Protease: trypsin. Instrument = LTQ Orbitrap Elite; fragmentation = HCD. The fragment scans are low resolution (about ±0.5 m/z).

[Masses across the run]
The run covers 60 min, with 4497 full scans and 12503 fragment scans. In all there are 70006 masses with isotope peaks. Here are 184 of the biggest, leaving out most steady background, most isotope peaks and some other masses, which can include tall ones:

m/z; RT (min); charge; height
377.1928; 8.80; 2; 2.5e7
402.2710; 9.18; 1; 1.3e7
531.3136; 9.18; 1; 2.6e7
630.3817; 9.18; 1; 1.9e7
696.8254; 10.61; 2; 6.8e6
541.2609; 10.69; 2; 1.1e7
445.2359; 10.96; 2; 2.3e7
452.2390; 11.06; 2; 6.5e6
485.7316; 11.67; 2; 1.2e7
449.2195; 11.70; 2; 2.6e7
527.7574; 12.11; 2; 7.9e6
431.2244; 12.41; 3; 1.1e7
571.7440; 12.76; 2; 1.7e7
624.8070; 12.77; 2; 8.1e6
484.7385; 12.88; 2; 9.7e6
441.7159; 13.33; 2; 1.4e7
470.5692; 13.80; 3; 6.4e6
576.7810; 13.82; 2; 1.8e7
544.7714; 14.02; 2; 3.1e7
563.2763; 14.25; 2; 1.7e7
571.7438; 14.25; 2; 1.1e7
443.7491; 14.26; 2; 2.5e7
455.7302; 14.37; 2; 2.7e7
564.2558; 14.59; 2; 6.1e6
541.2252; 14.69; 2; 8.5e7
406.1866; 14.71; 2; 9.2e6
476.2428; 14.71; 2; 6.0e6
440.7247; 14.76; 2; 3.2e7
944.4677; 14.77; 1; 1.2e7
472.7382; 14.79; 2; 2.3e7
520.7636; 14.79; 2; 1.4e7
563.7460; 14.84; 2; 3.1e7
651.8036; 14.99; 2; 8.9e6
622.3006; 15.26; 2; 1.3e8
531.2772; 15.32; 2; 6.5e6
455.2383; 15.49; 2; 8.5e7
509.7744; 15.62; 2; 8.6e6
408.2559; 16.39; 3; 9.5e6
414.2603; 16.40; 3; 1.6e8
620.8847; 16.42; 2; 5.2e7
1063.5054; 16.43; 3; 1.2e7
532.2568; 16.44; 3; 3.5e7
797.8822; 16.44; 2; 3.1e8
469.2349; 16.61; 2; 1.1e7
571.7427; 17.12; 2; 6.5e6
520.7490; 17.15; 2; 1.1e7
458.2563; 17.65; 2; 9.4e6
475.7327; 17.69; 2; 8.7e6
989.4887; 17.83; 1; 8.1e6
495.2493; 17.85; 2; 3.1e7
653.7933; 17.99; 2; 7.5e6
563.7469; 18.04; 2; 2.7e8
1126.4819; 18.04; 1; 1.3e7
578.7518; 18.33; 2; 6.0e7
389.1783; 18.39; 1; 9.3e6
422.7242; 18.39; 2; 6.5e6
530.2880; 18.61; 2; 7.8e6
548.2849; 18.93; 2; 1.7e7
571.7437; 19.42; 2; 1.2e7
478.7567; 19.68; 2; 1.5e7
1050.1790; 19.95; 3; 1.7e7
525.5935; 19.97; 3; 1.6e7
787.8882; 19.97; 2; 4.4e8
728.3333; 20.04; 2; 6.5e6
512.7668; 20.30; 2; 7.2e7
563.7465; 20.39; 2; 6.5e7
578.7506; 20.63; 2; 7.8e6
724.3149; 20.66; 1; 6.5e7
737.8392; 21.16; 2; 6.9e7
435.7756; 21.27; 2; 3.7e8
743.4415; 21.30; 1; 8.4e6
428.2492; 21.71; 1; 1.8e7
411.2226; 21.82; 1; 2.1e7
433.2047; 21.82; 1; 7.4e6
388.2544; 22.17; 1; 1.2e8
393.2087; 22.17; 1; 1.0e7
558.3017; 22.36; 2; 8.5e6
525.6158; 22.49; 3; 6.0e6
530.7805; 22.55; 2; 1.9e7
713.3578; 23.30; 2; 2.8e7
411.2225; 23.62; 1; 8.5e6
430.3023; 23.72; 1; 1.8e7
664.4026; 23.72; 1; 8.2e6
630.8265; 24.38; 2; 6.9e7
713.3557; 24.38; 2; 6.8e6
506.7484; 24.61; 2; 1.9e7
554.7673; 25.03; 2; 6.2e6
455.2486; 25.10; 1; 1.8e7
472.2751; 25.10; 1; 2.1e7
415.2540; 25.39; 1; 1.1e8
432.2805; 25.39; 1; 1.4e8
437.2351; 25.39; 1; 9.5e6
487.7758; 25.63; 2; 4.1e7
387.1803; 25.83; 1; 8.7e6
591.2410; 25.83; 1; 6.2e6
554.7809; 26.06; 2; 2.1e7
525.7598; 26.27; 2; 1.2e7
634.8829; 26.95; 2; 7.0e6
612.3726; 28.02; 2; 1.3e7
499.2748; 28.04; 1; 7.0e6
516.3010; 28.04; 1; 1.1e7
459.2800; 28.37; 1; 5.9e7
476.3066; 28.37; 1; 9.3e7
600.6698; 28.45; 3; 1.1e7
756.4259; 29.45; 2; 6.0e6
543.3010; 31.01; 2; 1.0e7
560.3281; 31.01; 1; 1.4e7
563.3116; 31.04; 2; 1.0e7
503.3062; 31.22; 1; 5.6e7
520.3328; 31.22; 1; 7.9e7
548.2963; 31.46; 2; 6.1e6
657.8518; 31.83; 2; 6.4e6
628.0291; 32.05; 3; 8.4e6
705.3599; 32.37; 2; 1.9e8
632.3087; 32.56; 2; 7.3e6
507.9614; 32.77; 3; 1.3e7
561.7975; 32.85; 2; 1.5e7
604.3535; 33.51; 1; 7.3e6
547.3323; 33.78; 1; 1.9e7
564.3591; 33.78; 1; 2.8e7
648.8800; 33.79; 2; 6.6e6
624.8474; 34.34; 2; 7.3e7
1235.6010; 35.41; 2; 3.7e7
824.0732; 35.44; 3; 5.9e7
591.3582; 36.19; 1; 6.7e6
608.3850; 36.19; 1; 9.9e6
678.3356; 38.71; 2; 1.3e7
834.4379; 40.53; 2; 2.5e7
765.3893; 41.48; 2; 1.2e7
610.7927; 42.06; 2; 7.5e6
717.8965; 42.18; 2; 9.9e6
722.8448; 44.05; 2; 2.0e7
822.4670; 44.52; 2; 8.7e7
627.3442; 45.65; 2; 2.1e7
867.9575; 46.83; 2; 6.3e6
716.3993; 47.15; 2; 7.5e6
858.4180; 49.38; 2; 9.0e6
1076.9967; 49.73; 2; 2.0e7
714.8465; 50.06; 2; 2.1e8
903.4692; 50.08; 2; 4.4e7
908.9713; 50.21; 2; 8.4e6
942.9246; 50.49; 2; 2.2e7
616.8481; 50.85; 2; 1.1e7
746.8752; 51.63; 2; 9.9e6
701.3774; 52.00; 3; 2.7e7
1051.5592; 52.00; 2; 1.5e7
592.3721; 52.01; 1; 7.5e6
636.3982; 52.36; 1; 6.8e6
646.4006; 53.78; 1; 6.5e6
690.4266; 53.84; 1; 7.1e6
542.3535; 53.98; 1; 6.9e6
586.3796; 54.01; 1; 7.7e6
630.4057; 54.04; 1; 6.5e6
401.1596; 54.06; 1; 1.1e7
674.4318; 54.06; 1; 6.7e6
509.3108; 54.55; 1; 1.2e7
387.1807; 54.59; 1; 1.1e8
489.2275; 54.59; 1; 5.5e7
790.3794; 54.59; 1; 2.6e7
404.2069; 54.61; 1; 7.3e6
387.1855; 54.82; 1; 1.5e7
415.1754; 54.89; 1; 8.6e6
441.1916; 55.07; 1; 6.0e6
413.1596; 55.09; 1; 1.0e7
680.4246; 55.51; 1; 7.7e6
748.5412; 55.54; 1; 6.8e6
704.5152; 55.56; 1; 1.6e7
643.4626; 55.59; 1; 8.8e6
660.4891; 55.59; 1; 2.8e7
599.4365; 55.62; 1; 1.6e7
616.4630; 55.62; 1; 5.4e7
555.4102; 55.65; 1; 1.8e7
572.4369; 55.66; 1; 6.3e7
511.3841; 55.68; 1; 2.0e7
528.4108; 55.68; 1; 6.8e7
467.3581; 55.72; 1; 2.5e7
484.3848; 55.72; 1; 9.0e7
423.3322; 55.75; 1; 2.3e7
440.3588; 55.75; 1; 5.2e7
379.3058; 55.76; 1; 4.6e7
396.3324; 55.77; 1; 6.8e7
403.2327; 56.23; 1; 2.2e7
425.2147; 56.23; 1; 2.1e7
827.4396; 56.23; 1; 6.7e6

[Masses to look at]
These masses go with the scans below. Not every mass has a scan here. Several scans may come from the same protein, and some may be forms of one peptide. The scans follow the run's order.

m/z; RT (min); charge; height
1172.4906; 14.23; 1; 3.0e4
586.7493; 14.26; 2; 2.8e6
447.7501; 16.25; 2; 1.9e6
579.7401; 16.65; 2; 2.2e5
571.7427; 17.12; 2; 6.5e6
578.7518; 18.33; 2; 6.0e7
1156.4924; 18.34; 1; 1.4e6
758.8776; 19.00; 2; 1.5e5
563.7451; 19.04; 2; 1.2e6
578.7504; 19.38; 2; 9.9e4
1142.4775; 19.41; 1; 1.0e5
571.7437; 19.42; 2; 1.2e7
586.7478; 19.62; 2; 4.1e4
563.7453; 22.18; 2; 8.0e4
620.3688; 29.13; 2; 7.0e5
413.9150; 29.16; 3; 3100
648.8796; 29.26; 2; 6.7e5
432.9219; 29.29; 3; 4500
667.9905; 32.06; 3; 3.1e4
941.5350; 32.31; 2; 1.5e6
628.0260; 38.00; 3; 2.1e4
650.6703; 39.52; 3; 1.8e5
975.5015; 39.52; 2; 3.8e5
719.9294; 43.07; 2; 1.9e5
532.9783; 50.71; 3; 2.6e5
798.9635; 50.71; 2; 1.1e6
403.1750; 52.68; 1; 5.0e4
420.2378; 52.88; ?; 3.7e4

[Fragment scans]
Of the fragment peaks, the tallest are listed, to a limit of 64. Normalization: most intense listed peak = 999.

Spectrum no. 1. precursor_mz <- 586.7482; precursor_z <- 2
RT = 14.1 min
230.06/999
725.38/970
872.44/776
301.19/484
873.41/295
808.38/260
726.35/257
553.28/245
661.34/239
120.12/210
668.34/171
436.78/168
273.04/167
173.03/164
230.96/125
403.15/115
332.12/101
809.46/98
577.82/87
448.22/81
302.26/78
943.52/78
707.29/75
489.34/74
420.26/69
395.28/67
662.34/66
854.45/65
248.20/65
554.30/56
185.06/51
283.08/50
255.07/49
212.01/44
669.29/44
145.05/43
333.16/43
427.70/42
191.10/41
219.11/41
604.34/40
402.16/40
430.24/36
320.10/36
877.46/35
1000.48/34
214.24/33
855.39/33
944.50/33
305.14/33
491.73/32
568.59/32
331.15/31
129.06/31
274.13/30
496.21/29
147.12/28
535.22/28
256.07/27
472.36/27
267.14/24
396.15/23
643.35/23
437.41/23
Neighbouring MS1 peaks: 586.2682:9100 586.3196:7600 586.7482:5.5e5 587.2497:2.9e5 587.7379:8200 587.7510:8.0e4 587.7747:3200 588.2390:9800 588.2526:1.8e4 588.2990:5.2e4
Assignments: 147.12: y1 +K, 248.20: y2 +T, 395.28: y3 +M[Oxidation], 496.21: y4 +T, 553.28: y5 +G, 668.34: y6 +D, 725.38: y7 +G, 872.44: y8 +F, 436.78: y8++, 943.52: y9 +A, 472.36: y9++, 1000.48: y10 +G, 173.03: b2 +DG, 230.06: b3 +G, 301.19: b4 +A, 448.22: b5 +F, 129.06: y1-H2O, 535.22: y5-H2O, 707.29: y7-H2O, 854.45: y8-H2O, 212.01: b3-H2O, 283.08: b4-H2O, 430.24: b5-H2O, 145.05: a2, 273.04: a4, 420.26: a5, 577.82: p-H2O++, 120.12: immonium F, 396.15: y3 iso1, 554.30: y5 iso1, 669.29: y6 iso1, 726.35: y7 iso1, 873.41: y8 iso1, 944.50: y9 iso1
Candidate: DGGAFGDGTM[Oxidation]TK, 99%
Source protein: Cellulosome anchoring protein cohesin region (Ccel_0728, B8I7V0)

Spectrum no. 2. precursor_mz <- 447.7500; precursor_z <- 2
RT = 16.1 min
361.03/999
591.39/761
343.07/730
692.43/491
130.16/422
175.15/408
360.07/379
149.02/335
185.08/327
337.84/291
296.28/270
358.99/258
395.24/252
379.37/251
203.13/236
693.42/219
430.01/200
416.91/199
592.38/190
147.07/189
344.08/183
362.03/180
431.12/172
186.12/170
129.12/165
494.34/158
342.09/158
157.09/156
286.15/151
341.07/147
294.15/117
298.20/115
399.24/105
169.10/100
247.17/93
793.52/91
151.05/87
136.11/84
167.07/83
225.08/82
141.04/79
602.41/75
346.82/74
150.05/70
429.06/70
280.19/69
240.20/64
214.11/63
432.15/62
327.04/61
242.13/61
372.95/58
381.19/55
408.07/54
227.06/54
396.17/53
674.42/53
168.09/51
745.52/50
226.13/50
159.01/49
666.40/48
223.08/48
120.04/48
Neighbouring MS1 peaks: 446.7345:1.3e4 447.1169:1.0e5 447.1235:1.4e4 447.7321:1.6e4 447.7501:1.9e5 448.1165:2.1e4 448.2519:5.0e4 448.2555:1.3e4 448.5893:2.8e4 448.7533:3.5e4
Assignments: 147.07: y1 +K, 294.15: y2 +F, 395.24: y3 +T, 494.34: y4 +V, 591.39: y5 +P, 296.28: y5++, 692.43: y6 +T, 346.82: y6++, 793.52: y7 +T, 203.13: b2 +TT, 129.12: y1-H2O, 130.16: y1-NH3, 674.42: y6-H2O, 185.08: b2-H2O, 286.15: b3-H2O, 175.15: a2, 120.04: immonium F, 396.17: y3 iso1, 592.38: y5 iso1, 693.42: y6 iso1
Candidate: TTTPVTFK, 99%
Source protein: Cellulosome anchoring protein cohesin region (Ccel_0728, B8I7V0)

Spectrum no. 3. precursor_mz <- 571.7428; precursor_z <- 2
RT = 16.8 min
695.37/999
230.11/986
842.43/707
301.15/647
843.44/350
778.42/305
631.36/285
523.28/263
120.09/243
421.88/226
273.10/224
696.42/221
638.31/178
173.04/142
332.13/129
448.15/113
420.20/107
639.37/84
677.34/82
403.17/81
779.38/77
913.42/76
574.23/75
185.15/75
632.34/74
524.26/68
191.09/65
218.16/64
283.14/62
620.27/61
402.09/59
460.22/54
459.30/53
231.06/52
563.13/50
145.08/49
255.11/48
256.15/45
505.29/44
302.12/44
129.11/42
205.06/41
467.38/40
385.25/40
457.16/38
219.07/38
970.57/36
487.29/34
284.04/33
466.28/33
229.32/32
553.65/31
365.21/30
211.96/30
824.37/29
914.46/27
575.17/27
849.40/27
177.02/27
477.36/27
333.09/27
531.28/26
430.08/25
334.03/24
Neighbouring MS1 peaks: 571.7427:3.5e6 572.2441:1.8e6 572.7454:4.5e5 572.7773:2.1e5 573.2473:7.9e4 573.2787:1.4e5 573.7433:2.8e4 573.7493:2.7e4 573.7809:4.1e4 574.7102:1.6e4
Assignments: 218.16: y2 +AK, 365.21: y3 +M[Oxidation], 466.28: y4 +T, 523.28: y5 +G, 638.31: y6 +D, 695.37: y7 +G, 842.43: y8 +F, 421.88: y8++, 913.42: y9 +A, 970.57: y10 +G, 173.04: b2 +DG, 230.11: b3 +G, 301.15: b4 +A, 448.15: b5 +F, 778.42: b9, 129.11: y1-H2O, 824.37: y8-H2O, 283.14: b4-H2O, 487.29: b6-H2O, 145.08: a2, 273.10: a4, 420.20: a5, 677.34: b8 or y7-H2O, 120.09: immonium F, 524.26: y5 iso1, 639.37: y6 iso1, 696.42: y7 iso1, 779.38: b9 iso1, 843.44: y8 iso1, 914.46: y9 iso1
Candidate: DGGAFGDGTM[Oxidation]AK, 90%; alternatively DGGAFGDGTMSK, 10%
Source protein: Cellulosome anchoring protein cohesin region (Ccel_0728, B8I7V0)

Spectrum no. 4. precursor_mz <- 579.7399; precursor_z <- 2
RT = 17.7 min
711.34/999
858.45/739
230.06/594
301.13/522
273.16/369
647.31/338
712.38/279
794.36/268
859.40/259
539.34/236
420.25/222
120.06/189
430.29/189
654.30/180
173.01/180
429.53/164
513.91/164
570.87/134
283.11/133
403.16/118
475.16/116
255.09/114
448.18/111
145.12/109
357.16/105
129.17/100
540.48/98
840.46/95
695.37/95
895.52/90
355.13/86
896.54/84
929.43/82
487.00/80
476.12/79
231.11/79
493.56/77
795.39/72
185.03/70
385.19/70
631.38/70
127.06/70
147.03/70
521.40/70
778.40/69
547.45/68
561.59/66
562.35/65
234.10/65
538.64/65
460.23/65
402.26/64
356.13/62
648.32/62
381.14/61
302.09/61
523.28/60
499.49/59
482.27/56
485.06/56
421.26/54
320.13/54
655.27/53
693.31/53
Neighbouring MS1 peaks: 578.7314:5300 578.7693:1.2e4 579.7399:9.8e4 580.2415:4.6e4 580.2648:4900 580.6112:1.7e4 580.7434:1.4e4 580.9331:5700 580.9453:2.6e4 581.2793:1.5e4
Assignments: 147.03: y1 +K, 234.10: y2 +S, 381.14: y3 +M[Oxidation], 482.27: y4 +T, 539.34: y5 +G, 654.30: y6 +D, 711.34: y7 +G, 858.45: y8 +F, 929.43: y9 +A, 173.01: b2 +DG, 230.06: b3 +G, 301.13: b4 +A, 448.18: b5 +F, 778.40: b9, 129.17: y1-H2O, 693.31: y7-H2O, 840.46: y8-H2O, 283.11: b4-H2O, 145.12: a2, 273.16: a4, 420.25: a5, 570.87: p-H2O++, 120.06: immonium F, 540.48: y5 iso1, 655.27: y6 iso1, 712.38: y7 iso1, 859.40: y8 iso1
Candidate: DGGAFGDGTM[Oxidation]SK, 99%
Source protein: Cellulosome anchoring protein cohesin region (Ccel_0728, B8I7V0)

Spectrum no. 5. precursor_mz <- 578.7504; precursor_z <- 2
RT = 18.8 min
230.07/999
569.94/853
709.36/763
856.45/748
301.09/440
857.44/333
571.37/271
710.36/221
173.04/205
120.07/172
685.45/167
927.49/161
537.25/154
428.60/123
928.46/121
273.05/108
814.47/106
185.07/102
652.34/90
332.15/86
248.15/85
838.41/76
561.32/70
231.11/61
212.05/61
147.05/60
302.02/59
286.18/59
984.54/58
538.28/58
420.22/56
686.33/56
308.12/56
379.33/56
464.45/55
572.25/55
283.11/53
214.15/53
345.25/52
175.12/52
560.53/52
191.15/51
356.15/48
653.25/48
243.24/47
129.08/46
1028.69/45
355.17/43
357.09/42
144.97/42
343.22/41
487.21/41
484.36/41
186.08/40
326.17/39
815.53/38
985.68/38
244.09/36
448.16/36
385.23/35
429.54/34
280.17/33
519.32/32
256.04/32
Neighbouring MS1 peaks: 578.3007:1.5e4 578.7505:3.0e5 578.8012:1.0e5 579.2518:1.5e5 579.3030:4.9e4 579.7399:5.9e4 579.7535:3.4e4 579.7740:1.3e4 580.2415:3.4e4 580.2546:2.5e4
Relative to scan 1, this peptide measures about 16.00 Da lighter. Recurring here: that scan's b2, b3, b4, b5, y1 and y2. Shifted by that mass: scan 1's y3 to 379.33, y5 to 537.25, y6 to 652.34, y7 to 709.36, y8 to 856.45.
Assignments: 147.05: y1 +K, 248.15: y2 +T, 379.33: y3 +M, 537.25: y5 +GT, 652.34: y6 +D, 709.36: y7 +G, 355.17: y7++, 856.45: y8 +F, 428.60: y8++, 927.49: y9 +A, 984.54: y10 +G, 173.04: b2 +DG, 230.07: b3 +G, 301.09: b4 +A, 448.16: b5 +F, 129.08: y1-H2O, 519.32: y5-H2O, 838.41: y8-H2O, 212.05: b3-H2O, 283.11: b4-H2O, 487.21: b6-H2O, 144.97: a2, 273.05: a4, 420.22: a5, 569.94: p-H2O++, 120.07: immonium F, 538.28: y5 iso1, 653.25: y6 iso1, 710.36: y7 iso1, 857.44: y8 iso1, 928.46: y9 iso1, 985.68: y10 iso1
Candidate: DGGAFGDGTMTK, 99%
Source protein: Cellulosome anchoring protein cohesin region (Ccel_0728, B8I7V0)

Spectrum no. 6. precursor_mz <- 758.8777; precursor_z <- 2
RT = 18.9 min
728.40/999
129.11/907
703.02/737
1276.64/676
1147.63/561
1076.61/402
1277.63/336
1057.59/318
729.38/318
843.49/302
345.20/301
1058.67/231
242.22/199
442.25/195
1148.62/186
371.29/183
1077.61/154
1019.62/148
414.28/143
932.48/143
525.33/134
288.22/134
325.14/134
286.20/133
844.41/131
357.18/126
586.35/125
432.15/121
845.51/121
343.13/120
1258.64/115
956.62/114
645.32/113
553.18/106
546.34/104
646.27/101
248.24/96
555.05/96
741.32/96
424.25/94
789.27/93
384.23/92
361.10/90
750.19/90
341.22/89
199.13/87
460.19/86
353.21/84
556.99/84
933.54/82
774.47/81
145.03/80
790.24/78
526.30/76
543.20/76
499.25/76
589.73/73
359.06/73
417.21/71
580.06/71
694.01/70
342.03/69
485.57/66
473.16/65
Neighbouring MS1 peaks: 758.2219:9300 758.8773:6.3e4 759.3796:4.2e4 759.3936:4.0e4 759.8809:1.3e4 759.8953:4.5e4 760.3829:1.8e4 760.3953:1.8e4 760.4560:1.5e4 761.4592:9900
Assignments: 248.24: y2 +TK, 345.20: y3 +P, 473.16: y4 +Q, 728.40: y7 +PGT, 843.49: y8 +D, 956.62: y9 +I, 1057.59: y10 +T, 361.10: b4, 460.19: b5 +V, 789.27: b8 +TID, 129.11: y1-H2O, 199.13: b2-H2O, 343.13: b4-H2O, 442.25: b5-H2O, 543.20: b6-H2O, 432.15: a5, 750.19: p-H2O++, 729.38: y7 iso1, 844.41: y8 iso1, 1058.67: y10 iso1
Candidate: TN[Deamidated]GSVTIDPGTQPTK, 98%
Source protein: Cellulosome anchoring protein cohesin region (Ccel_0728, B8I7V0)

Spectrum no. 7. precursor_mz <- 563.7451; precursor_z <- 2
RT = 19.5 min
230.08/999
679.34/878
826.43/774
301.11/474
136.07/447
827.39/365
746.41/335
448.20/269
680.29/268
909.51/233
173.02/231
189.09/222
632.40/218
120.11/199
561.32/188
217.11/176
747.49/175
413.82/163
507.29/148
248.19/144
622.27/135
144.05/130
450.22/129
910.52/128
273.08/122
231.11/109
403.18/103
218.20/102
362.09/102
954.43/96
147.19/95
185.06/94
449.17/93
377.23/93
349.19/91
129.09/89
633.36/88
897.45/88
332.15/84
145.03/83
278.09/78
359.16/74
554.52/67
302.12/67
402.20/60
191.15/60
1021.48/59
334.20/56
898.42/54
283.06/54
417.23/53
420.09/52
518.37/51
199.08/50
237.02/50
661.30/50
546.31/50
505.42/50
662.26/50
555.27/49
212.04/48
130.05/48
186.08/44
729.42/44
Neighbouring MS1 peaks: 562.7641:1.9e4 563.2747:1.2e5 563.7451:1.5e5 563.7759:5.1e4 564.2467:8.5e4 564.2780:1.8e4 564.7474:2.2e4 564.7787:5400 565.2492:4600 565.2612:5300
Compared with scan 3, this peptide measures about 16.00 Da lighter. Shared peaks include scan 3's b2, b3, b4, b5 and y2. Moved by the same mass: scan 3's y3 to 349.19, y4 to 450.22, y5 to 507.29, y6 to 622.27, y7 to 679.34.
Assignments: 147.19: y1 +K, 218.20: y2 +A, 349.19: y3 +M, 450.22: y4 +T, 507.29: y5 +G, 622.27: y6 +D, 679.34: y7 +G, 826.43: y8 +F, 413.82: y8++, 897.45: y9 +A, 954.43: y10 +G, 173.02: b2 +DG, 230.08: b3 +G, 301.11: b4 +A, 448.20: b5 +F, 129.09: y1-H2O, 332.15: y3-NH3, 661.30: y7-H2O, 212.04: b3-H2O, 283.06: b4-H2O, 273.08: a4, 120.11: immonium F, 449.17: b5 iso1, 680.29: y7 iso1, 827.39: y8 iso1, 898.42: y9 iso1
Candidate: DGGAFGDGTMAK, 99%
Source protein: Cellulosome anchoring protein cohesin region (Ccel_0728, B8I7V0)

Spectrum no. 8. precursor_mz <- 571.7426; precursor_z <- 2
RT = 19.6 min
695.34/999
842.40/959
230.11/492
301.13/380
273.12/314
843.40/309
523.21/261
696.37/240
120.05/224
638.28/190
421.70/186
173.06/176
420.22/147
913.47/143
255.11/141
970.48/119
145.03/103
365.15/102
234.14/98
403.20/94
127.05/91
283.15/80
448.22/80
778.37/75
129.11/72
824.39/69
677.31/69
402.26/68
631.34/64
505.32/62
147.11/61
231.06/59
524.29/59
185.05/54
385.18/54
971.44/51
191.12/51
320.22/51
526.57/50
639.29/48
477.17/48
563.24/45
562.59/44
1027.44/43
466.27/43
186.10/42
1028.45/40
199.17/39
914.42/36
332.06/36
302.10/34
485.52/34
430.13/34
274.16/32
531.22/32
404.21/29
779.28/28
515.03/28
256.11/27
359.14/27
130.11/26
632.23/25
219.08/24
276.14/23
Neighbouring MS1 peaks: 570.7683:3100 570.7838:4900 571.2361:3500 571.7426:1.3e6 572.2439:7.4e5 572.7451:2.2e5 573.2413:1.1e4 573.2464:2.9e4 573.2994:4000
Relative to scan 4, the neutral mass is about 15.99 Da lighter. The peaks in common include scan 4's b2, b3, b4, b5, b9, y1 and y2. Shifted by that mass: scan 4's y3 to 365.15, y4 to 466.27, y5 to 523.21, y6 to 638.28, y7 to 695.34.
Assignments: 147.11: y1 +K, 234.14: y2 +S, 365.15: y3 +M, 466.27: y4 +T, 523.21: y5 +G, 638.28: y6 +D, 695.34: y7 +G, 842.40: y8 +F, 421.70: y8++, 913.47: y9 +A, 970.48: y10 +G, 1027.44: y11 +G, 173.06: b2 +DG, 230.11: b3 +G, 301.13: b4 +A, 448.22: b5 +F, 778.37: b9, 129.11: y1-H2O, 824.39: y8-H2O, 283.15: b4-H2O, 430.13: b5-H2O, 145.03: a2, 273.12: a4, 420.22: a5, 120.05: immonium F, 524.29: y5 iso1, 639.29: y6 iso1, 696.37: y7 iso1, 779.28: b9 iso1, 843.40: y8 iso1, 914.42: y9 iso1, 971.44: y10 iso1
Candidate: DGGAFGDGTMSK, 95%
Source protein: Cellulosome anchoring protein cohesin region (Ccel_0728, B8I7V0)

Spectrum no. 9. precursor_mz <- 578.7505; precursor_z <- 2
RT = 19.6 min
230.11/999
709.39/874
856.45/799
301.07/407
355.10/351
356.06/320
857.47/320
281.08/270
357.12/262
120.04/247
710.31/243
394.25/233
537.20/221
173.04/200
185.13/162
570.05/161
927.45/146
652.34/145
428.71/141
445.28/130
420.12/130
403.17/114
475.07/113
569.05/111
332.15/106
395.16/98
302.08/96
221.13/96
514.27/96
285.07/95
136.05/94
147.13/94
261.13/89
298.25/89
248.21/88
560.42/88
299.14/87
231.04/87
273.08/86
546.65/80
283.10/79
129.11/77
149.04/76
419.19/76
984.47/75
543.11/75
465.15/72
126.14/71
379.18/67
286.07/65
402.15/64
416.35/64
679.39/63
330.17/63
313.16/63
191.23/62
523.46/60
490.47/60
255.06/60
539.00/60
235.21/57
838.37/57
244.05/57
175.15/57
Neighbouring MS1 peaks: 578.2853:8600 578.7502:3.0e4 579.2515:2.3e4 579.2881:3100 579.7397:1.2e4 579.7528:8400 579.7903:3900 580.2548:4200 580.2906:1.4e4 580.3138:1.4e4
Same precursor as scan 5. The peaks in common include that scan's y5, y6, y7, y7++, y8, y8++, y9 and y10.
Assignments: 147.13: y1 +K, 248.21: y2 +T, 379.18: y3 +M, 537.20: y5 +GT, 652.34: y6 +D, 709.39: y7 +G, 355.10: y7++, 856.45: y8 +F, 428.71: y8++, 927.45: y9 +A, 984.47: y10 +G, 173.04: b2 +DG, 230.11: b3 +G, 301.07: b4 +A, 129.11: y1-H2O, 838.37: y8-H2O, 283.10: b4-H2O, 273.08: a4, 570.05: p-H2O++, 120.04: immonium F, 710.31: y7 iso1, 857.47: y8 iso1
Candidate: DGGAFGDGTMTK, 99%
Source protein: Cellulosome anchoring protein cohesin region (Ccel_0728, B8I7V0)

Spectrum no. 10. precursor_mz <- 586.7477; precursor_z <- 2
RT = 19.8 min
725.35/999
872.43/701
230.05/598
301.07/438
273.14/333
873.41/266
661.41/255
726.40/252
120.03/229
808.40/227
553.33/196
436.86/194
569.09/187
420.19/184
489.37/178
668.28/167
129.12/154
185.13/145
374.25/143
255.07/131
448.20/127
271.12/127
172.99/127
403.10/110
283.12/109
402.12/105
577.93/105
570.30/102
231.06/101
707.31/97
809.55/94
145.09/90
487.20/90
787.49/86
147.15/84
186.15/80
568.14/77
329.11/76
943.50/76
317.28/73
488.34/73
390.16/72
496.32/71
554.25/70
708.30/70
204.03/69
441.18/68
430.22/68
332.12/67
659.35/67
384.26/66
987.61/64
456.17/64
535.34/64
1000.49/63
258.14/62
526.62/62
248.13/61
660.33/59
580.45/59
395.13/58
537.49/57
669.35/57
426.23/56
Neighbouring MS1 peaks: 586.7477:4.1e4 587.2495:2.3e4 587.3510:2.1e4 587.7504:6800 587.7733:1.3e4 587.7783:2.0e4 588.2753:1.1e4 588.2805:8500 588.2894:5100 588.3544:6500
Same precursor as scan 1, but 6 min later. The peaks in common include scan 1's y4, y5, y6, y7, y8, y8++, y9 and y10.
Assignments: 147.15: y1 +K, 248.13: y2 +T, 395.13: y3 +M[Oxidation], 496.32: y4 +T, 553.33: y5 +G, 668.28: y6 +D, 725.35: y7 +G, 872.43: y8 +F, 436.86: y8++, 943.50: y9 +A, 1000.49: y10 +G, 172.99: b2 +DG, 230.05: b3 +G, 301.07: b4 +A, 448.20: b5 +F, 129.12: y1-H2O, 535.34: y5-H2O, 707.31: y7-H2O, 283.12: b4-H2O, 430.22: b5-H2O, 487.20: b6-H2O, 659.35: b8-H2O, 145.09: a2, 273.14: a4, 420.19: a5, 577.93: p-H2O++, 120.03: immonium F, 554.25: y5 iso1, 669.35: y6 iso1, 726.40: y7 iso1, 873.41: y8 iso1
Candidate: DGGAFGDGTM[Oxidation]TK, 99%
Source protein: Cellulosome anchoring protein cohesin region (Ccel_0728, B8I7V0)

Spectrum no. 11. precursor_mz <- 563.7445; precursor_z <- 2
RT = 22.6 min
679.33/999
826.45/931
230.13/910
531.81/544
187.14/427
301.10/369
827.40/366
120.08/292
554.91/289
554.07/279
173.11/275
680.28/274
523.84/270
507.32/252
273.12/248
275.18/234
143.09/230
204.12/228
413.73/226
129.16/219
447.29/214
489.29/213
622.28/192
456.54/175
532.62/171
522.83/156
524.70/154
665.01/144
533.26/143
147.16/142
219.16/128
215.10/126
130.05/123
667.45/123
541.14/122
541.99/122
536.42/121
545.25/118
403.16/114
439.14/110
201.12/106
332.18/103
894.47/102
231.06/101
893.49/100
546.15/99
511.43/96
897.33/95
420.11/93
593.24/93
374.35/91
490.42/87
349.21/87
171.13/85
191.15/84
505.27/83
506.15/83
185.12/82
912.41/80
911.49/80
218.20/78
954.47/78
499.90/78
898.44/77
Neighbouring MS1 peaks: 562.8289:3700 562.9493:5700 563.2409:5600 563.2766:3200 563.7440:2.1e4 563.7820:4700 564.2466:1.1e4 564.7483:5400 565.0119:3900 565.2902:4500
The same precursor as scan 7, but 3 min later. Shared peaks include that scan's y3, y5, y6, y7, y8, y8++, y9 and y10.
Assignments: 147.16: y1 +K, 218.20: y2 +A, 349.21: y3 +M, 507.32: y5 +GT, 622.28: y6 +D, 679.33: y7 +G, 826.45: y8 +F, 413.73: y8++, 897.33: y9 +A, 954.47: y10 +G, 173.11: b2 +DG, 230.13: b3 +G, 301.10: b4 +A, 505.27: b6 +FG, 129.16: y1-H2O, 201.12: y2-NH3, 332.18: y3-NH3, 489.29: y5-H2O, 273.12: a4, 554.91: p-H2O++, 120.08: immonium F, 490.42: y5-H2O iso1, 680.28: y7 iso1, 827.40: y8 iso1
Candidate: DGGAFGDGTMAK, 99%
Source protein: Cellulosome anchoring protein cohesin region (Ccel_0728, B8I7V0)

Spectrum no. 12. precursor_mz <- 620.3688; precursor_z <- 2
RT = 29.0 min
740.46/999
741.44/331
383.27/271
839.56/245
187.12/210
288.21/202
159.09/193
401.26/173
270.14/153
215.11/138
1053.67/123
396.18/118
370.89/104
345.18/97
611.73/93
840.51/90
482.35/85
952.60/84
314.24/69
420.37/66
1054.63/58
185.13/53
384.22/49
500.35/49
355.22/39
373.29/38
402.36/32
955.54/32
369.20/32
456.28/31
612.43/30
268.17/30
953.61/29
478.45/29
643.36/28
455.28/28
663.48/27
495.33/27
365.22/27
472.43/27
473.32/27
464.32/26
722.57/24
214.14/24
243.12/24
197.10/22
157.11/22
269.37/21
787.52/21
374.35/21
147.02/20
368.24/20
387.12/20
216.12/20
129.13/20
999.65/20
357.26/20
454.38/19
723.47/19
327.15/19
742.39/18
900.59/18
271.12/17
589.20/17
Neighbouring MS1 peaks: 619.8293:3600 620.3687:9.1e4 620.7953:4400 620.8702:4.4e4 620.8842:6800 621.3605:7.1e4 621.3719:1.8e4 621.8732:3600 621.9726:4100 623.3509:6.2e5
Assignments: 147.02: y1 +K, 345.18: y3 +PT, 473.32: y4 +Q, 643.36: y6 +GI, 740.46: y7 +P, 370.89: y7++, 839.56: y8 +V, 420.37: y8++, 952.60: y9 +I, 1053.67: y10 +T, 187.12: b2 +SV, 288.21: b3 +T, 401.26: b4 +I, 500.35: b5 +V, 129.13: y1-H2O, 455.28: y4-H2O, 456.28: y4-NH3, 270.14: b3-H2O, 383.27: b4-H2O, 482.35: b5-H2O, 159.09: a2, 373.29: a4, 472.43: a5, 611.73: p-H2O++, 384.22: b4-H2O iso1, 402.36: b4 iso1, 741.44: y7 iso1, 840.51: y8 iso1, 953.61: y9 iso1, 1054.63: y10 iso1
Candidate: SVTIVPGIQPTK, 99%
Source protein: Cellulosome anchoring protein cohesin region (Ccel_0728, B8I7V0)

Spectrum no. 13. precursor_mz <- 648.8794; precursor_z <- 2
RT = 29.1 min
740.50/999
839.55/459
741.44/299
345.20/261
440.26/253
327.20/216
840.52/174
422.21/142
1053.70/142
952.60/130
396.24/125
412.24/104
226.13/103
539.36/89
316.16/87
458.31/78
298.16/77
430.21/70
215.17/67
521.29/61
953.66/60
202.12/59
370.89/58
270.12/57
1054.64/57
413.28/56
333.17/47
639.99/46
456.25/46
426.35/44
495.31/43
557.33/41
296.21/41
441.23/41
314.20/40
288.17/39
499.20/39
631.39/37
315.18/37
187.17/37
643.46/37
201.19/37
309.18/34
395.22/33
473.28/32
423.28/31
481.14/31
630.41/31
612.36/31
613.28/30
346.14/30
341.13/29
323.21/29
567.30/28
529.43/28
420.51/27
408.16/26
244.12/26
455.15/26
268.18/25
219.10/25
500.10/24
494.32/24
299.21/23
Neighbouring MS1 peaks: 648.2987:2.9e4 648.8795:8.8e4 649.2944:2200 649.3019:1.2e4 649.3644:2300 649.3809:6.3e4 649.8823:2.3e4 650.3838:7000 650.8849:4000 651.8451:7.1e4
Compared with scan 12, the neutral mass is about 57.02 Da heavier. Recurring here: that scan's y4, y6, y7, y8 and y10. Moved by the same mass: that scan's b2 to 244.12 (b3 here), b4 to 458.31 (b5 here), b5 to 557.33 (b6 here).
Assignments: 473.28: y4, 643.46: y6 +GI, 740.50: y7 +P, 839.55: y8 +V, 1053.70: y10 +TI, 244.12: b3 +GSV, 458.31: b5 +TI, 557.33: b6 +V, 456.25: y4-NH3, 226.13: b3-H2O, 440.26: b5-H2O, 539.36: b6-H2O, 327.20: b4-H2O or y3-H2O, 345.20: b4 or y3, 952.60: y9 or b10, 441.23: b5-H2O iso1, 741.44: y7 iso1, 840.52: y8 iso1, 1054.64: y10 iso1
Candidate: GSVTIVPGIQPTK, 99%
Source protein: Cellulosome anchoring protein cohesin region (Ccel_0728, B8I7V0)

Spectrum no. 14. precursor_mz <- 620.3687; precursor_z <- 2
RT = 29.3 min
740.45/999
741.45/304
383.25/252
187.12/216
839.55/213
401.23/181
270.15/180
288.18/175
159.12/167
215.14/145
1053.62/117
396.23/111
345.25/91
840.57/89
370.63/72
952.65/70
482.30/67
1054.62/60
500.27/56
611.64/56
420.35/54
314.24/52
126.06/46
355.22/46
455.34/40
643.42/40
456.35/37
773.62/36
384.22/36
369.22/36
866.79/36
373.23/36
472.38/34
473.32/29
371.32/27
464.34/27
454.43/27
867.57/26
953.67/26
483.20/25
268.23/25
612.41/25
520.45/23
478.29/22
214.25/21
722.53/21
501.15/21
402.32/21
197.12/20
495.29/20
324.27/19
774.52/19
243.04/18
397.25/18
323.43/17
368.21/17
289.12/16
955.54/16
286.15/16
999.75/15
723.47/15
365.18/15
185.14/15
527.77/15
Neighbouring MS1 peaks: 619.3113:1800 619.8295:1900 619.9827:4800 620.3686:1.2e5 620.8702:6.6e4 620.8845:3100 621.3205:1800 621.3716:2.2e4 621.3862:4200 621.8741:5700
The same precursor as scan 12 and at about the same time. The peaks in common include scan 12's y3, y4, y6, y7, y8, y8++, y9 and y10.
Assignments: 345.25: y3 +PTK, 473.32: y4 +Q, 643.42: y6 +GI, 740.45: y7 +P, 839.55: y8 +V, 420.35: y8++, 952.65: y9 +I, 1053.62: y10 +T, 187.12: b2 +SV, 288.18: b3 +T, 401.23: b4 +I, 500.27: b5 +V, 455.34: y4-H2O, 722.53: y7-H2O, 270.15: b3-H2O, 383.25: b4-H2O, 482.30: b5-H2O, 159.12: a2, 373.23: a4, 472.38: a5, 384.22: b4-H2O iso1, 402.32: b4 iso1, 483.20: b5-H2O iso1, 501.15: b5 iso1, 741.45: y7 iso1, 840.57: y8 iso1, 953.67: y9 iso1, 1054.62: y10 iso1
Candidate: SVTIVPGIQPTK, 99%
Source protein: Cellulosome anchoring protein cohesin region (Ccel_0728, B8I7V0)

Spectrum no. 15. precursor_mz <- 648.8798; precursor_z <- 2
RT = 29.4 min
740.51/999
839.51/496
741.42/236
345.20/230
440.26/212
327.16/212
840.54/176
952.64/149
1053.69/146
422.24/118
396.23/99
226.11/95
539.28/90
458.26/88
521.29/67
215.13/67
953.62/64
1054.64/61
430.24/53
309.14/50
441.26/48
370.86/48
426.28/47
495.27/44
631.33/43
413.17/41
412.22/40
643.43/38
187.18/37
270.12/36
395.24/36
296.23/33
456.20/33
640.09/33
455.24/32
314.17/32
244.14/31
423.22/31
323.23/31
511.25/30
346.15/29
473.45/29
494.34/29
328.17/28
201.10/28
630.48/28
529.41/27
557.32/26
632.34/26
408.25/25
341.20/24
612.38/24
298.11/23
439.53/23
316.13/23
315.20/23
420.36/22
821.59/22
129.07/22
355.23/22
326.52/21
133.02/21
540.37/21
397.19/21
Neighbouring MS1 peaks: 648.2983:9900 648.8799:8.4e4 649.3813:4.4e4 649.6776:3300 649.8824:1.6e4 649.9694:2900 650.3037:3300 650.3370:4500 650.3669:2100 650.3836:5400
Same precursor as scan 13 and at about the same time. The peaks in common include scan 13's b3, b5, b6, y4, y6, y7, y8 and y10.
Assignments: 473.45: y4, 643.43: y6 +GI, 740.51: y7 +P, 839.51: y8 +V, 420.36: y8++, 952.64: y9 +I, 1053.69: y10 +T, 244.14: b3 +GSV, 458.26: b5 +TI, 557.32: b6 +V, 455.24: y4-H2O, 821.59: y8-H2O, 226.11: b3-H2O, 327.16: b4-H2O, 440.26: b5-H2O, 539.28: b6-H2O, 430.24: a5, 529.41: a6, 345.20: y3 or b4, 441.26: b5-H2O iso1, 540.37: b6-H2O iso1, 741.42: y7 iso1, 840.54: y8 iso1, 953.62: y9 iso1, 1054.64: y10 iso1
Candidate: GSVTIVPGIQPTK, 99%
Source protein: Cellulosome anchoring protein cohesin region (Ccel_0728, B8I7V0)

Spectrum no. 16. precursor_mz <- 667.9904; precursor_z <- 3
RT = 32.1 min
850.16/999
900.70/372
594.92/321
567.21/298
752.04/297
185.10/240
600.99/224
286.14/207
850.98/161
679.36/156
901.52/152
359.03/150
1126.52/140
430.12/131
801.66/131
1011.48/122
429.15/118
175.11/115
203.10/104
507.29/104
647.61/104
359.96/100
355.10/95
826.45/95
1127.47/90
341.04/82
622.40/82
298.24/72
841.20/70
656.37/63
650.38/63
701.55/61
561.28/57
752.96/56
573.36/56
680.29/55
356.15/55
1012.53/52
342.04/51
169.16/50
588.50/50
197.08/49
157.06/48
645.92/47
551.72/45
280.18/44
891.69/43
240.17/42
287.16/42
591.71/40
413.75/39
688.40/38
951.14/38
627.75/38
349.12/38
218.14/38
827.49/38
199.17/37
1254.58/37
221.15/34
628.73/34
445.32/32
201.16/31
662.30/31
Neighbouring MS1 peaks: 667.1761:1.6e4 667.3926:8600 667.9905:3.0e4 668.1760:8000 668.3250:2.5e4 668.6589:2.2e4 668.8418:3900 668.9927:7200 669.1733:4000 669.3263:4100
Against scan 7, the neutral mass is about 875.47 Da heavier. Recurring here: scan 7's y2, y3, y5, y6, y7, y8 and y8++.
Assignments: 218.14: y2 +AK, 349.12: y3 +M, 507.29: y5 +GT, 622.40: y6 +D, 679.36: y7 +G, 826.45: y8 +F, 413.75: y8++, 1011.48: y11 +GGA, 1126.52: y12 +D, 1254.58: y13 +K, 627.75: y13++, 701.55: y14++ +F, 752.04: y15++ +T, 801.66: y16++ +V, 850.16: y17++ +P, 567.21: y17+++, 900.70: y18++ +T, 600.99: y18+++, 951.14: y19++ +T, 203.10: b2 +TT, 594.92: y18-H2O+++, 185.10: b2-H2O, 286.14: b3-H2O, 573.36: a6, 175.11: a2 or y3++, 680.29: y7 iso1, 1012.53: y11 iso1, 1127.47: y12 iso1
Candidate: TTTPVTFKDGGAFGDGTMAK, 99%
Source protein: Cellulosome anchoring protein cohesin region (Ccel_0728, B8I7V0)

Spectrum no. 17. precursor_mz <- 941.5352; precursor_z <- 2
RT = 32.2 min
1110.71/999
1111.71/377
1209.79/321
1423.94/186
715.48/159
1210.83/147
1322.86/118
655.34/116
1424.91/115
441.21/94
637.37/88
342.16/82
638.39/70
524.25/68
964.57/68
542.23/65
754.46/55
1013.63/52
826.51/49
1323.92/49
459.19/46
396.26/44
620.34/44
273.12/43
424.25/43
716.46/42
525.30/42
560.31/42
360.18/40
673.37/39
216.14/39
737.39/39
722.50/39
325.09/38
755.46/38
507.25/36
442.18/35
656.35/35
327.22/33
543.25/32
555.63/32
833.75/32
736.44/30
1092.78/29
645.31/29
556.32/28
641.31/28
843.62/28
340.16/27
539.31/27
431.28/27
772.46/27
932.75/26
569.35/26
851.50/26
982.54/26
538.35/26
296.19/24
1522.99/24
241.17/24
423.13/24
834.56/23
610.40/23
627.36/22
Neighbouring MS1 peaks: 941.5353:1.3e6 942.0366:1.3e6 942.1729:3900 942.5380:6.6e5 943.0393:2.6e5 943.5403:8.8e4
Assignments: 715.48: y6, 843.62: y7 +Q, 1013.63: y9 +GI, 1110.71: y10 +P, 1209.79: y11 +V, 1322.86: y12 +I, 1423.94: y13 +T, 1522.99: y14 +V, 216.14: b2 +TN, 273.12: b3 +G, 360.18: b4 +S, 459.19: b5 +V, 560.31: b6 +T, 673.37: b7 +I, 772.46: b8 +V, 826.51: y7-NH3, 1092.78: y10-H2O, 342.16: b4-H2O, 441.21: b5-H2O, 542.23: b6-H2O, 655.34: b7-H2O, 754.46: b8-H2O, 851.50: b9-H2O, 431.28: a5, 645.31: a7, 932.75: p-H2O++, 716.46: y6 iso1, 1111.71: y10 iso1, 1210.83: y11 iso1, 1323.92: y12 iso1, 1424.91: y13 iso1
Candidate: TNGSVTIVPGIQPTKELK, 99%
Source protein: Cellulosome anchoring protein cohesin region (Ccel_0728, B8I7V0)

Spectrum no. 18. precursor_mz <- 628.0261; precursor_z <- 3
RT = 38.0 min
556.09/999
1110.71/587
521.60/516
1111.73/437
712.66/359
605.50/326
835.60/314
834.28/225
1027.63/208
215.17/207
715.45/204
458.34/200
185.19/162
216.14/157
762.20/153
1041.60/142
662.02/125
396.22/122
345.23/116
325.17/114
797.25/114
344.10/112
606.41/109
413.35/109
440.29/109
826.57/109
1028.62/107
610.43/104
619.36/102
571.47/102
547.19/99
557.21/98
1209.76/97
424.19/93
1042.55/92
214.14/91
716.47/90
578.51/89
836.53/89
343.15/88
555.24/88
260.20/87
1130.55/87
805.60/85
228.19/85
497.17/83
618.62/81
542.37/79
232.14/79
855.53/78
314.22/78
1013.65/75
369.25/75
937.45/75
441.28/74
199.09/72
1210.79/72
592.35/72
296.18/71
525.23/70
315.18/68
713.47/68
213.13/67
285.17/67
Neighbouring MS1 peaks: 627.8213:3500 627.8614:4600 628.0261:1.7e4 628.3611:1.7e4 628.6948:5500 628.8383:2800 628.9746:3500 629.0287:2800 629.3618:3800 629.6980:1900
The same neutral mass as scan 17, at another charge, but 6 min later. The peaks in common include scan 17's y6, y9, y10 and y11.
Assignments: 260.20: y2 +LK, 618.62: y5 +TKE, 715.45: y6 +P, 1013.65: y9 +GIQ, 1110.71: y10 +P, 556.09: y10++, 1209.76: y11 +V, 605.50: y11++, 662.02: y12++ +I, 712.66: y13++ +T, 762.20: y14++ +V, 805.60: y15++ +S, 834.28: y16++ +G, 826.57: y7-NH3, 199.09: b2-NH3, 343.15: b4-NH3, 542.37: b6-H2O, 716.47: y6 iso1, 1111.73: y10 iso1, 1210.79: y11 iso1
Candidate: TNGSVTIVPGIQPTKELK, 99%
Source protein: Cellulosome anchoring protein cohesin region (Ccel_0728, B8I7V0)

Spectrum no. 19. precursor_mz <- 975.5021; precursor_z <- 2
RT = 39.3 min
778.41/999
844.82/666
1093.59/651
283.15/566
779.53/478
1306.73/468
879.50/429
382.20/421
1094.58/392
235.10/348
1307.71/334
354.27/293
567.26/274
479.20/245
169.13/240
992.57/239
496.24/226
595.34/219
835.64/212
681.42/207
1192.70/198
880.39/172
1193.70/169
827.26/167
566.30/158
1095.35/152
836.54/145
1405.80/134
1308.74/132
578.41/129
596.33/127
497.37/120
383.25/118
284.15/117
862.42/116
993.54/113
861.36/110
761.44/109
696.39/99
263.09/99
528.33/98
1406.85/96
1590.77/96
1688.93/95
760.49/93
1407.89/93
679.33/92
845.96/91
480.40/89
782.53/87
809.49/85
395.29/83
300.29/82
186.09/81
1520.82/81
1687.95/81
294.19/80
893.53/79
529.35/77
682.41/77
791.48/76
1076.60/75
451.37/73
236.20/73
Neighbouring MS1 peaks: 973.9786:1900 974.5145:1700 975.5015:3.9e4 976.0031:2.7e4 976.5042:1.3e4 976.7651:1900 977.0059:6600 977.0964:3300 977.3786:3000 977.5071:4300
Assignments: 294.19: y2 +FK, 395.29: y3 +T, 566.30: y5 +GN, 681.42: y6 +N[Deamidated], 778.41: y7 +P, 879.50: y8 +T, 992.57: y9 +L, 1093.59: y10 +T, 1192.70: y11 +V, 1306.73: y12 +N, 1405.80: y13 +V, 1590.77: y15 +AN, 1687.95: y16 +P, 844.82: y16++, 263.09: b2 +YV, 761.44: y7-NH3, 862.42: y8-NH3, 1076.60: y10-NH3, 835.64: y16-H2O++, 528.33: b5-NH3, 235.10: a2, 760.49: y14++ or y7-H2O, 682.41: y6 iso1, 779.53: y7 iso1, 880.39: y8 iso1, 993.54: y9 iso1, 1094.58: y10 iso1, 1193.70: y11 iso1, 1307.71: y12 iso1, 1406.85: y13 iso1, 1688.93: y16 iso1
Candidate: YVPANVNVTLTPN[Deamidated]GNTFK, 75%; alternatively YVPANVNVTLTPNGN[Deamidated]TFK, 20%
Source protein: Cellulosome anchoring protein cohesin region (Ccel_0728, B8I7V0)

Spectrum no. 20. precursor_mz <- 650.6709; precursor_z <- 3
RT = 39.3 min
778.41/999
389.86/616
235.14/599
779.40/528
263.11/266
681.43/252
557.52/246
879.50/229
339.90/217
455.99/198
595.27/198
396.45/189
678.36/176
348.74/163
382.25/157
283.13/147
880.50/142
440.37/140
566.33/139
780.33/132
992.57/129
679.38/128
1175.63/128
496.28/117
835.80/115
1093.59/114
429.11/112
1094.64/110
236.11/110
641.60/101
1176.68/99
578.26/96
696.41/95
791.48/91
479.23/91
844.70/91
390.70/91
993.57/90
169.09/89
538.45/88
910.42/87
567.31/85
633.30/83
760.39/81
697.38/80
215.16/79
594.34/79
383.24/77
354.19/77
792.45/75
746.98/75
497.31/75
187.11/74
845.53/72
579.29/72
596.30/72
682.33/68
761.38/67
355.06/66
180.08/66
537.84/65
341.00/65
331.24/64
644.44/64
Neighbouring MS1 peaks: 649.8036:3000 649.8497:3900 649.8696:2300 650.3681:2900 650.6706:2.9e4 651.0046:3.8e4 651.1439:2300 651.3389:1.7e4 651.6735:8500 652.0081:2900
Assignments: 566.33: y5, 681.43: y6 +N[Deamidated], 778.41: y7 +P, 389.86: y7++, 879.50: y8 +T, 440.37: y8++, 992.57: y9 +L, 1093.59: y10 +T, 844.70: y16++, 263.11: b2 +YV, 644.44: b6, 538.45: y10-H2O++, 1175.63: y11-NH3, 235.14: a2, 760.39: y14++ or y7-H2O, 682.33: y6 iso1, 779.40: y7 iso1, 880.50: y8 iso1, 993.57: y9 iso1, 1176.68: y11-NH3 iso1
Candidate: YVPANVNVTLTPN[Deamidated]GNTFK, 75%; alternatively YVPANVNVTLTPNGN[Deamidated]TFK, 10%; alternatively other, 15%
Source protein: Cellulosome anchoring protein cohesin region (Ccel_0728, B8I7V0)

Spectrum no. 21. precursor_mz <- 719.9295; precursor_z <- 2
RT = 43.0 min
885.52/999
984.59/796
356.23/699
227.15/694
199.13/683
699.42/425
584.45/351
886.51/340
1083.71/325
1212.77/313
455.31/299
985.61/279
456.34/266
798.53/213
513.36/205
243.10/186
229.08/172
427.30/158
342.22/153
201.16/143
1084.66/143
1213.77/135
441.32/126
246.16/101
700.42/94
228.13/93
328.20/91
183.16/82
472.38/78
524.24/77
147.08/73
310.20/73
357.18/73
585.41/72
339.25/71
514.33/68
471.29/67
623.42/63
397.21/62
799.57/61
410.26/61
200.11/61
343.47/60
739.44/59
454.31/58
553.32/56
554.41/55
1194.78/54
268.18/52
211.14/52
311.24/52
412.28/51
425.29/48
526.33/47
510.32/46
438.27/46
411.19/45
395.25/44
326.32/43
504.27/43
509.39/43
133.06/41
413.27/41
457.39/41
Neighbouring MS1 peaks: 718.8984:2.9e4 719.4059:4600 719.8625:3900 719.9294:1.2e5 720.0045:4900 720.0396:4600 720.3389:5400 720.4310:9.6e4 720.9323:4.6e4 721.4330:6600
Assignments: 147.08: y1 +K, 246.16: y2 +V, 456.34: y4 +PI, 513.36: y5 +G, 584.45: y6 +A, 699.42: y7 +D, 798.53: y8 +V, 885.52: y9 +S, 984.59: y10 +V, 1083.71: y11 +V, 1212.77: y12 +E, 227.15: b2 +LL, 356.23: b3 +E, 455.31: b4 +V, 554.41: b5 +V, 229.08: y2-NH3, 342.22: y3-NH3, 1194.78: y12-H2O, 339.25: b3-NH3, 623.42: b6-H2O, 199.13: a2, 328.20: a3, 427.30: a4, 526.33: a5, 357.18: b3 iso1, 457.39: y4 iso1, 514.33: y5 iso1, 585.41: y6 iso1, 700.42: y7 iso1, 799.57: y8 iso1, 886.51: y9 iso1, 985.61: y10 iso1, 1084.66: y11 iso1, 1213.77: y12 iso1
Candidate: LLEVVSVDAGPIVK, 99%
Source protein: Cellulosome anchoring protein cohesin region (Ccel_0728, B8I7V0)

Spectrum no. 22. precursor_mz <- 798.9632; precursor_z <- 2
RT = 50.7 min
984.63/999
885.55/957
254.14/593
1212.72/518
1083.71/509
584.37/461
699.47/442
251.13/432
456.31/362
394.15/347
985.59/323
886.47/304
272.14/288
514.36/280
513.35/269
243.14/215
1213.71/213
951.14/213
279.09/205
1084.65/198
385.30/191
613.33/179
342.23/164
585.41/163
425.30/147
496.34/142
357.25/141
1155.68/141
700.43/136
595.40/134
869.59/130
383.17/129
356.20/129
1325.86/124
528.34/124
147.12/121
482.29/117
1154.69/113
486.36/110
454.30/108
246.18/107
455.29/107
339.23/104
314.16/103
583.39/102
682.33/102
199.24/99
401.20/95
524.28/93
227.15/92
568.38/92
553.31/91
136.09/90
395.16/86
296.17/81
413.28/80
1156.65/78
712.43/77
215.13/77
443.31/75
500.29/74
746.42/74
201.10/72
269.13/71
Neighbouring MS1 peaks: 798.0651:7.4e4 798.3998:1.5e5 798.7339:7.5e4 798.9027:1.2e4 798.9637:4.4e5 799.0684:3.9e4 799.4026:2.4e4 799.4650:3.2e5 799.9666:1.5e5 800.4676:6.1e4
Compared with scan 21, this peptide measures about 158.07 Da heavier. Recurring here: that scan's y4, y5, y6, y7, y9, y10, y11 and y12. Moved by the same mass: scan 21's b2 to 385.30 (b4 here), b3 to 514.36 (b5 here), b4 to 613.33 (b6 here), b5 to 712.43 (b7 here).
Assignments: 147.12: y1 +K, 246.18: y2 +V, 456.31: y4 +PI, 513.35: y5 +G, 584.37: y6 +A, 699.47: y7 +D, 885.55: y9 +SV, 443.31: y9++, 984.63: y10 +V, 1083.71: y11 +V, 1212.72: y12 +E, 1325.86: y13 +L, 272.14: b3 +ASL, 385.30: b4 +L, 514.36: b5 +E, 613.33: b6 +V, 712.43: b7 +V, 1084.65: b11, 682.33: y7-NH3, 254.14: b3-H2O, 595.40: b6-H2O, 357.25: a4, 486.36: a5, 496.34: b5-H2O or y5-NH3, 700.43: y7 iso1, 886.47: y9 iso1, 985.59: y10 iso1, 1213.71: y12 iso1
Candidate: ASLLEVVSVDAGPIVK, 99%
Source protein: Cellulosome anchoring protein cohesin region (Ccel_0728, B8I7V0)

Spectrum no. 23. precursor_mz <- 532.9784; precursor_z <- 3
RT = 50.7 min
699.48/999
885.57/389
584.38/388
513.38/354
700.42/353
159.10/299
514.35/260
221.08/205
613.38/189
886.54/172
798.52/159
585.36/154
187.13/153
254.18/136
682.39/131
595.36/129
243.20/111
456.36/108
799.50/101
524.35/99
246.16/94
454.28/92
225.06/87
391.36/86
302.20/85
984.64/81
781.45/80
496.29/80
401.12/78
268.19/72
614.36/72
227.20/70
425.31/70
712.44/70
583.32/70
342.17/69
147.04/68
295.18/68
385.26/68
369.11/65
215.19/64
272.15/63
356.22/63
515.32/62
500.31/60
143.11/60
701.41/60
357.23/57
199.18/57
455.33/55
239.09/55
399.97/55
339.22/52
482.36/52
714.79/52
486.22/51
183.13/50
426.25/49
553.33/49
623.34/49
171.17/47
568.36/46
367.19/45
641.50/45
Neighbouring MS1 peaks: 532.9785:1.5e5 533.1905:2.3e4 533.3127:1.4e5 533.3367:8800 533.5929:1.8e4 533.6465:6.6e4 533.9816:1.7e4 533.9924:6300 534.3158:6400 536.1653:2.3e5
The same neutral mass as scan 22, at another charge and at about the same time. Shared peaks include that scan's b7, y2, y4, y5, y6, y7, y9 and y10.
Assignments: 246.16: y2 +VK, 456.36: y4 +PI, 513.38: y5 +G, 584.38: y6 +A, 699.48: y7 +D, 798.52: y8 +V, 399.97: y8++, 885.57: y9 +S, 984.64: y10 +V, 159.10: b2 +AS, 272.15: b3 +L, 385.26: b4 +L, 613.38: b6 +EV, 712.44: b7 +V, 682.39: y7-NH3, 254.18: b3-H2O, 595.36: b6-H2O, 585.36: y6 iso1, 614.36: b6 iso1, 700.42: y7 iso1, 886.54: y9 iso1
Candidate: ASLLEVVSVDAGPIVK, 99%
Source protein: Cellulosome anchoring protein cohesin region (Ccel_0728, B8I7V0)

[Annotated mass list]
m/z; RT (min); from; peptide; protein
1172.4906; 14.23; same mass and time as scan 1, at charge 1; DGGAFGDGTM[Oxidation]TK; Cellulosome anchoring protein cohesin region (B8I7V0)
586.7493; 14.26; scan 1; DGGAFGDGTM[Oxidation]TK; Cellulosome anchoring protein cohesin region (B8I7V0)
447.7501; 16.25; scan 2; TTTPVTFK; Cellulosome anchoring protein cohesin region (B8I7V0)
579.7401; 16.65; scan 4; DGGAFGDGTM[Oxidation]SK; Cellulosome anchoring protein cohesin region (B8I7V0)
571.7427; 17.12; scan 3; DGGAFGDGTM[Oxidation]AK; Cellulosome anchoring protein cohesin region (B8I7V0)
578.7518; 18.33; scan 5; DGGAFGDGTMTK; Cellulosome anchoring protein cohesin region (B8I7V0)
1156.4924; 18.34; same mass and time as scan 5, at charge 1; DGGAFGDGTMTK; Cellulosome anchoring protein cohesin region (B8I7V0)
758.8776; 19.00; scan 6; TN[Deamidated]GSVTIDPGTQPTK; Cellulosome anchoring protein cohesin region (B8I7V0)
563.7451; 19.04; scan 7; DGGAFGDGTMAK; Cellulosome anchoring protein cohesin region (B8I7V0)
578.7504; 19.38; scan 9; DGGAFGDGTMTK; Cellulosome anchoring protein cohesin region (B8I7V0)
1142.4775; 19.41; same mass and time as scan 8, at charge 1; DGGAFGDGTMSK; Cellulosome anchoring protein cohesin region (B8I7V0)
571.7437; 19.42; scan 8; DGGAFGDGTMSK; Cellulosome anchoring protein cohesin region (B8I7V0)
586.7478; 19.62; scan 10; DGGAFGDGTM[Oxidation]TK; Cellulosome anchoring protein cohesin region (B8I7V0)
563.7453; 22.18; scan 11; DGGAFGDGTMAK; Cellulosome anchoring protein cohesin region (B8I7V0)
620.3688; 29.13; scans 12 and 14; SVTIVPGIQPTK; Cellulosome anchoring protein cohesin region (B8I7V0)
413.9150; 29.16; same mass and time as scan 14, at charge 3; SVTIVPGIQPTK; Cellulosome anchoring protein cohesin region (B8I7V0)
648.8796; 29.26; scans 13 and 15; GSVTIVPGIQPTK; Cellulosome anchoring protein cohesin region (B8I7V0)
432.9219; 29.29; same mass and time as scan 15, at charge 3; GSVTIVPGIQPTK; Cellulosome anchoring protein cohesin region (B8I7V0)
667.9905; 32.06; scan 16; TTTPVTFKDGGAFGDGTMAK; Cellulosome anchoring protein cohesin region (B8I7V0)
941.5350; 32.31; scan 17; TNGSVTIVPGIQPTKELK; Cellulosome anchoring protein cohesin region (B8I7V0)
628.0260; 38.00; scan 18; TNGSVTIVPGIQPTKELK; Cellulosome anchoring protein cohesin region (B8I7V0)
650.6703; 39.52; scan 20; YVPANVNVTLTPN[Deamidated]GNTFK (site uncertain); Cellulosome anchoring protein cohesin region (B8I7V0)
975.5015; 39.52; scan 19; YVPANVNVTLTPN[Deamidated]GNTFK (site uncertain); Cellulosome anchoring protein cohesin region (B8I7V0)
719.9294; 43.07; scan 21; LLEVVSVDAGPIVK; Cellulosome anchoring protein cohesin region (B8I7V0)
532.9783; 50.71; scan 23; ASLLEVVSVDAGPIVK; Cellulosome anchoring protein cohesin region (B8I7V0)
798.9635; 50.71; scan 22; ASLLEVVSVDAGPIVK; Cellulosome anchoring protein cohesin region (B8I7V0)
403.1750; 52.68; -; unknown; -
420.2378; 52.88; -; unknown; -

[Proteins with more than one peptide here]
- Scans 1, 2, 3, 4, 5, 6, 7, 8, 9, 10, 11, 12, 13, 14, 15, 16, 17, 18, 19, 20, 21, 22 and 23: 12 peptides of Cellulosome anchoring protein cohesin region (Ccel_0728, B8I7V0). These scans cover residues 329-344, 393-412, 419-433, 540-559, 695-706, 860-877 and 1329-1346 of its 1546 residues.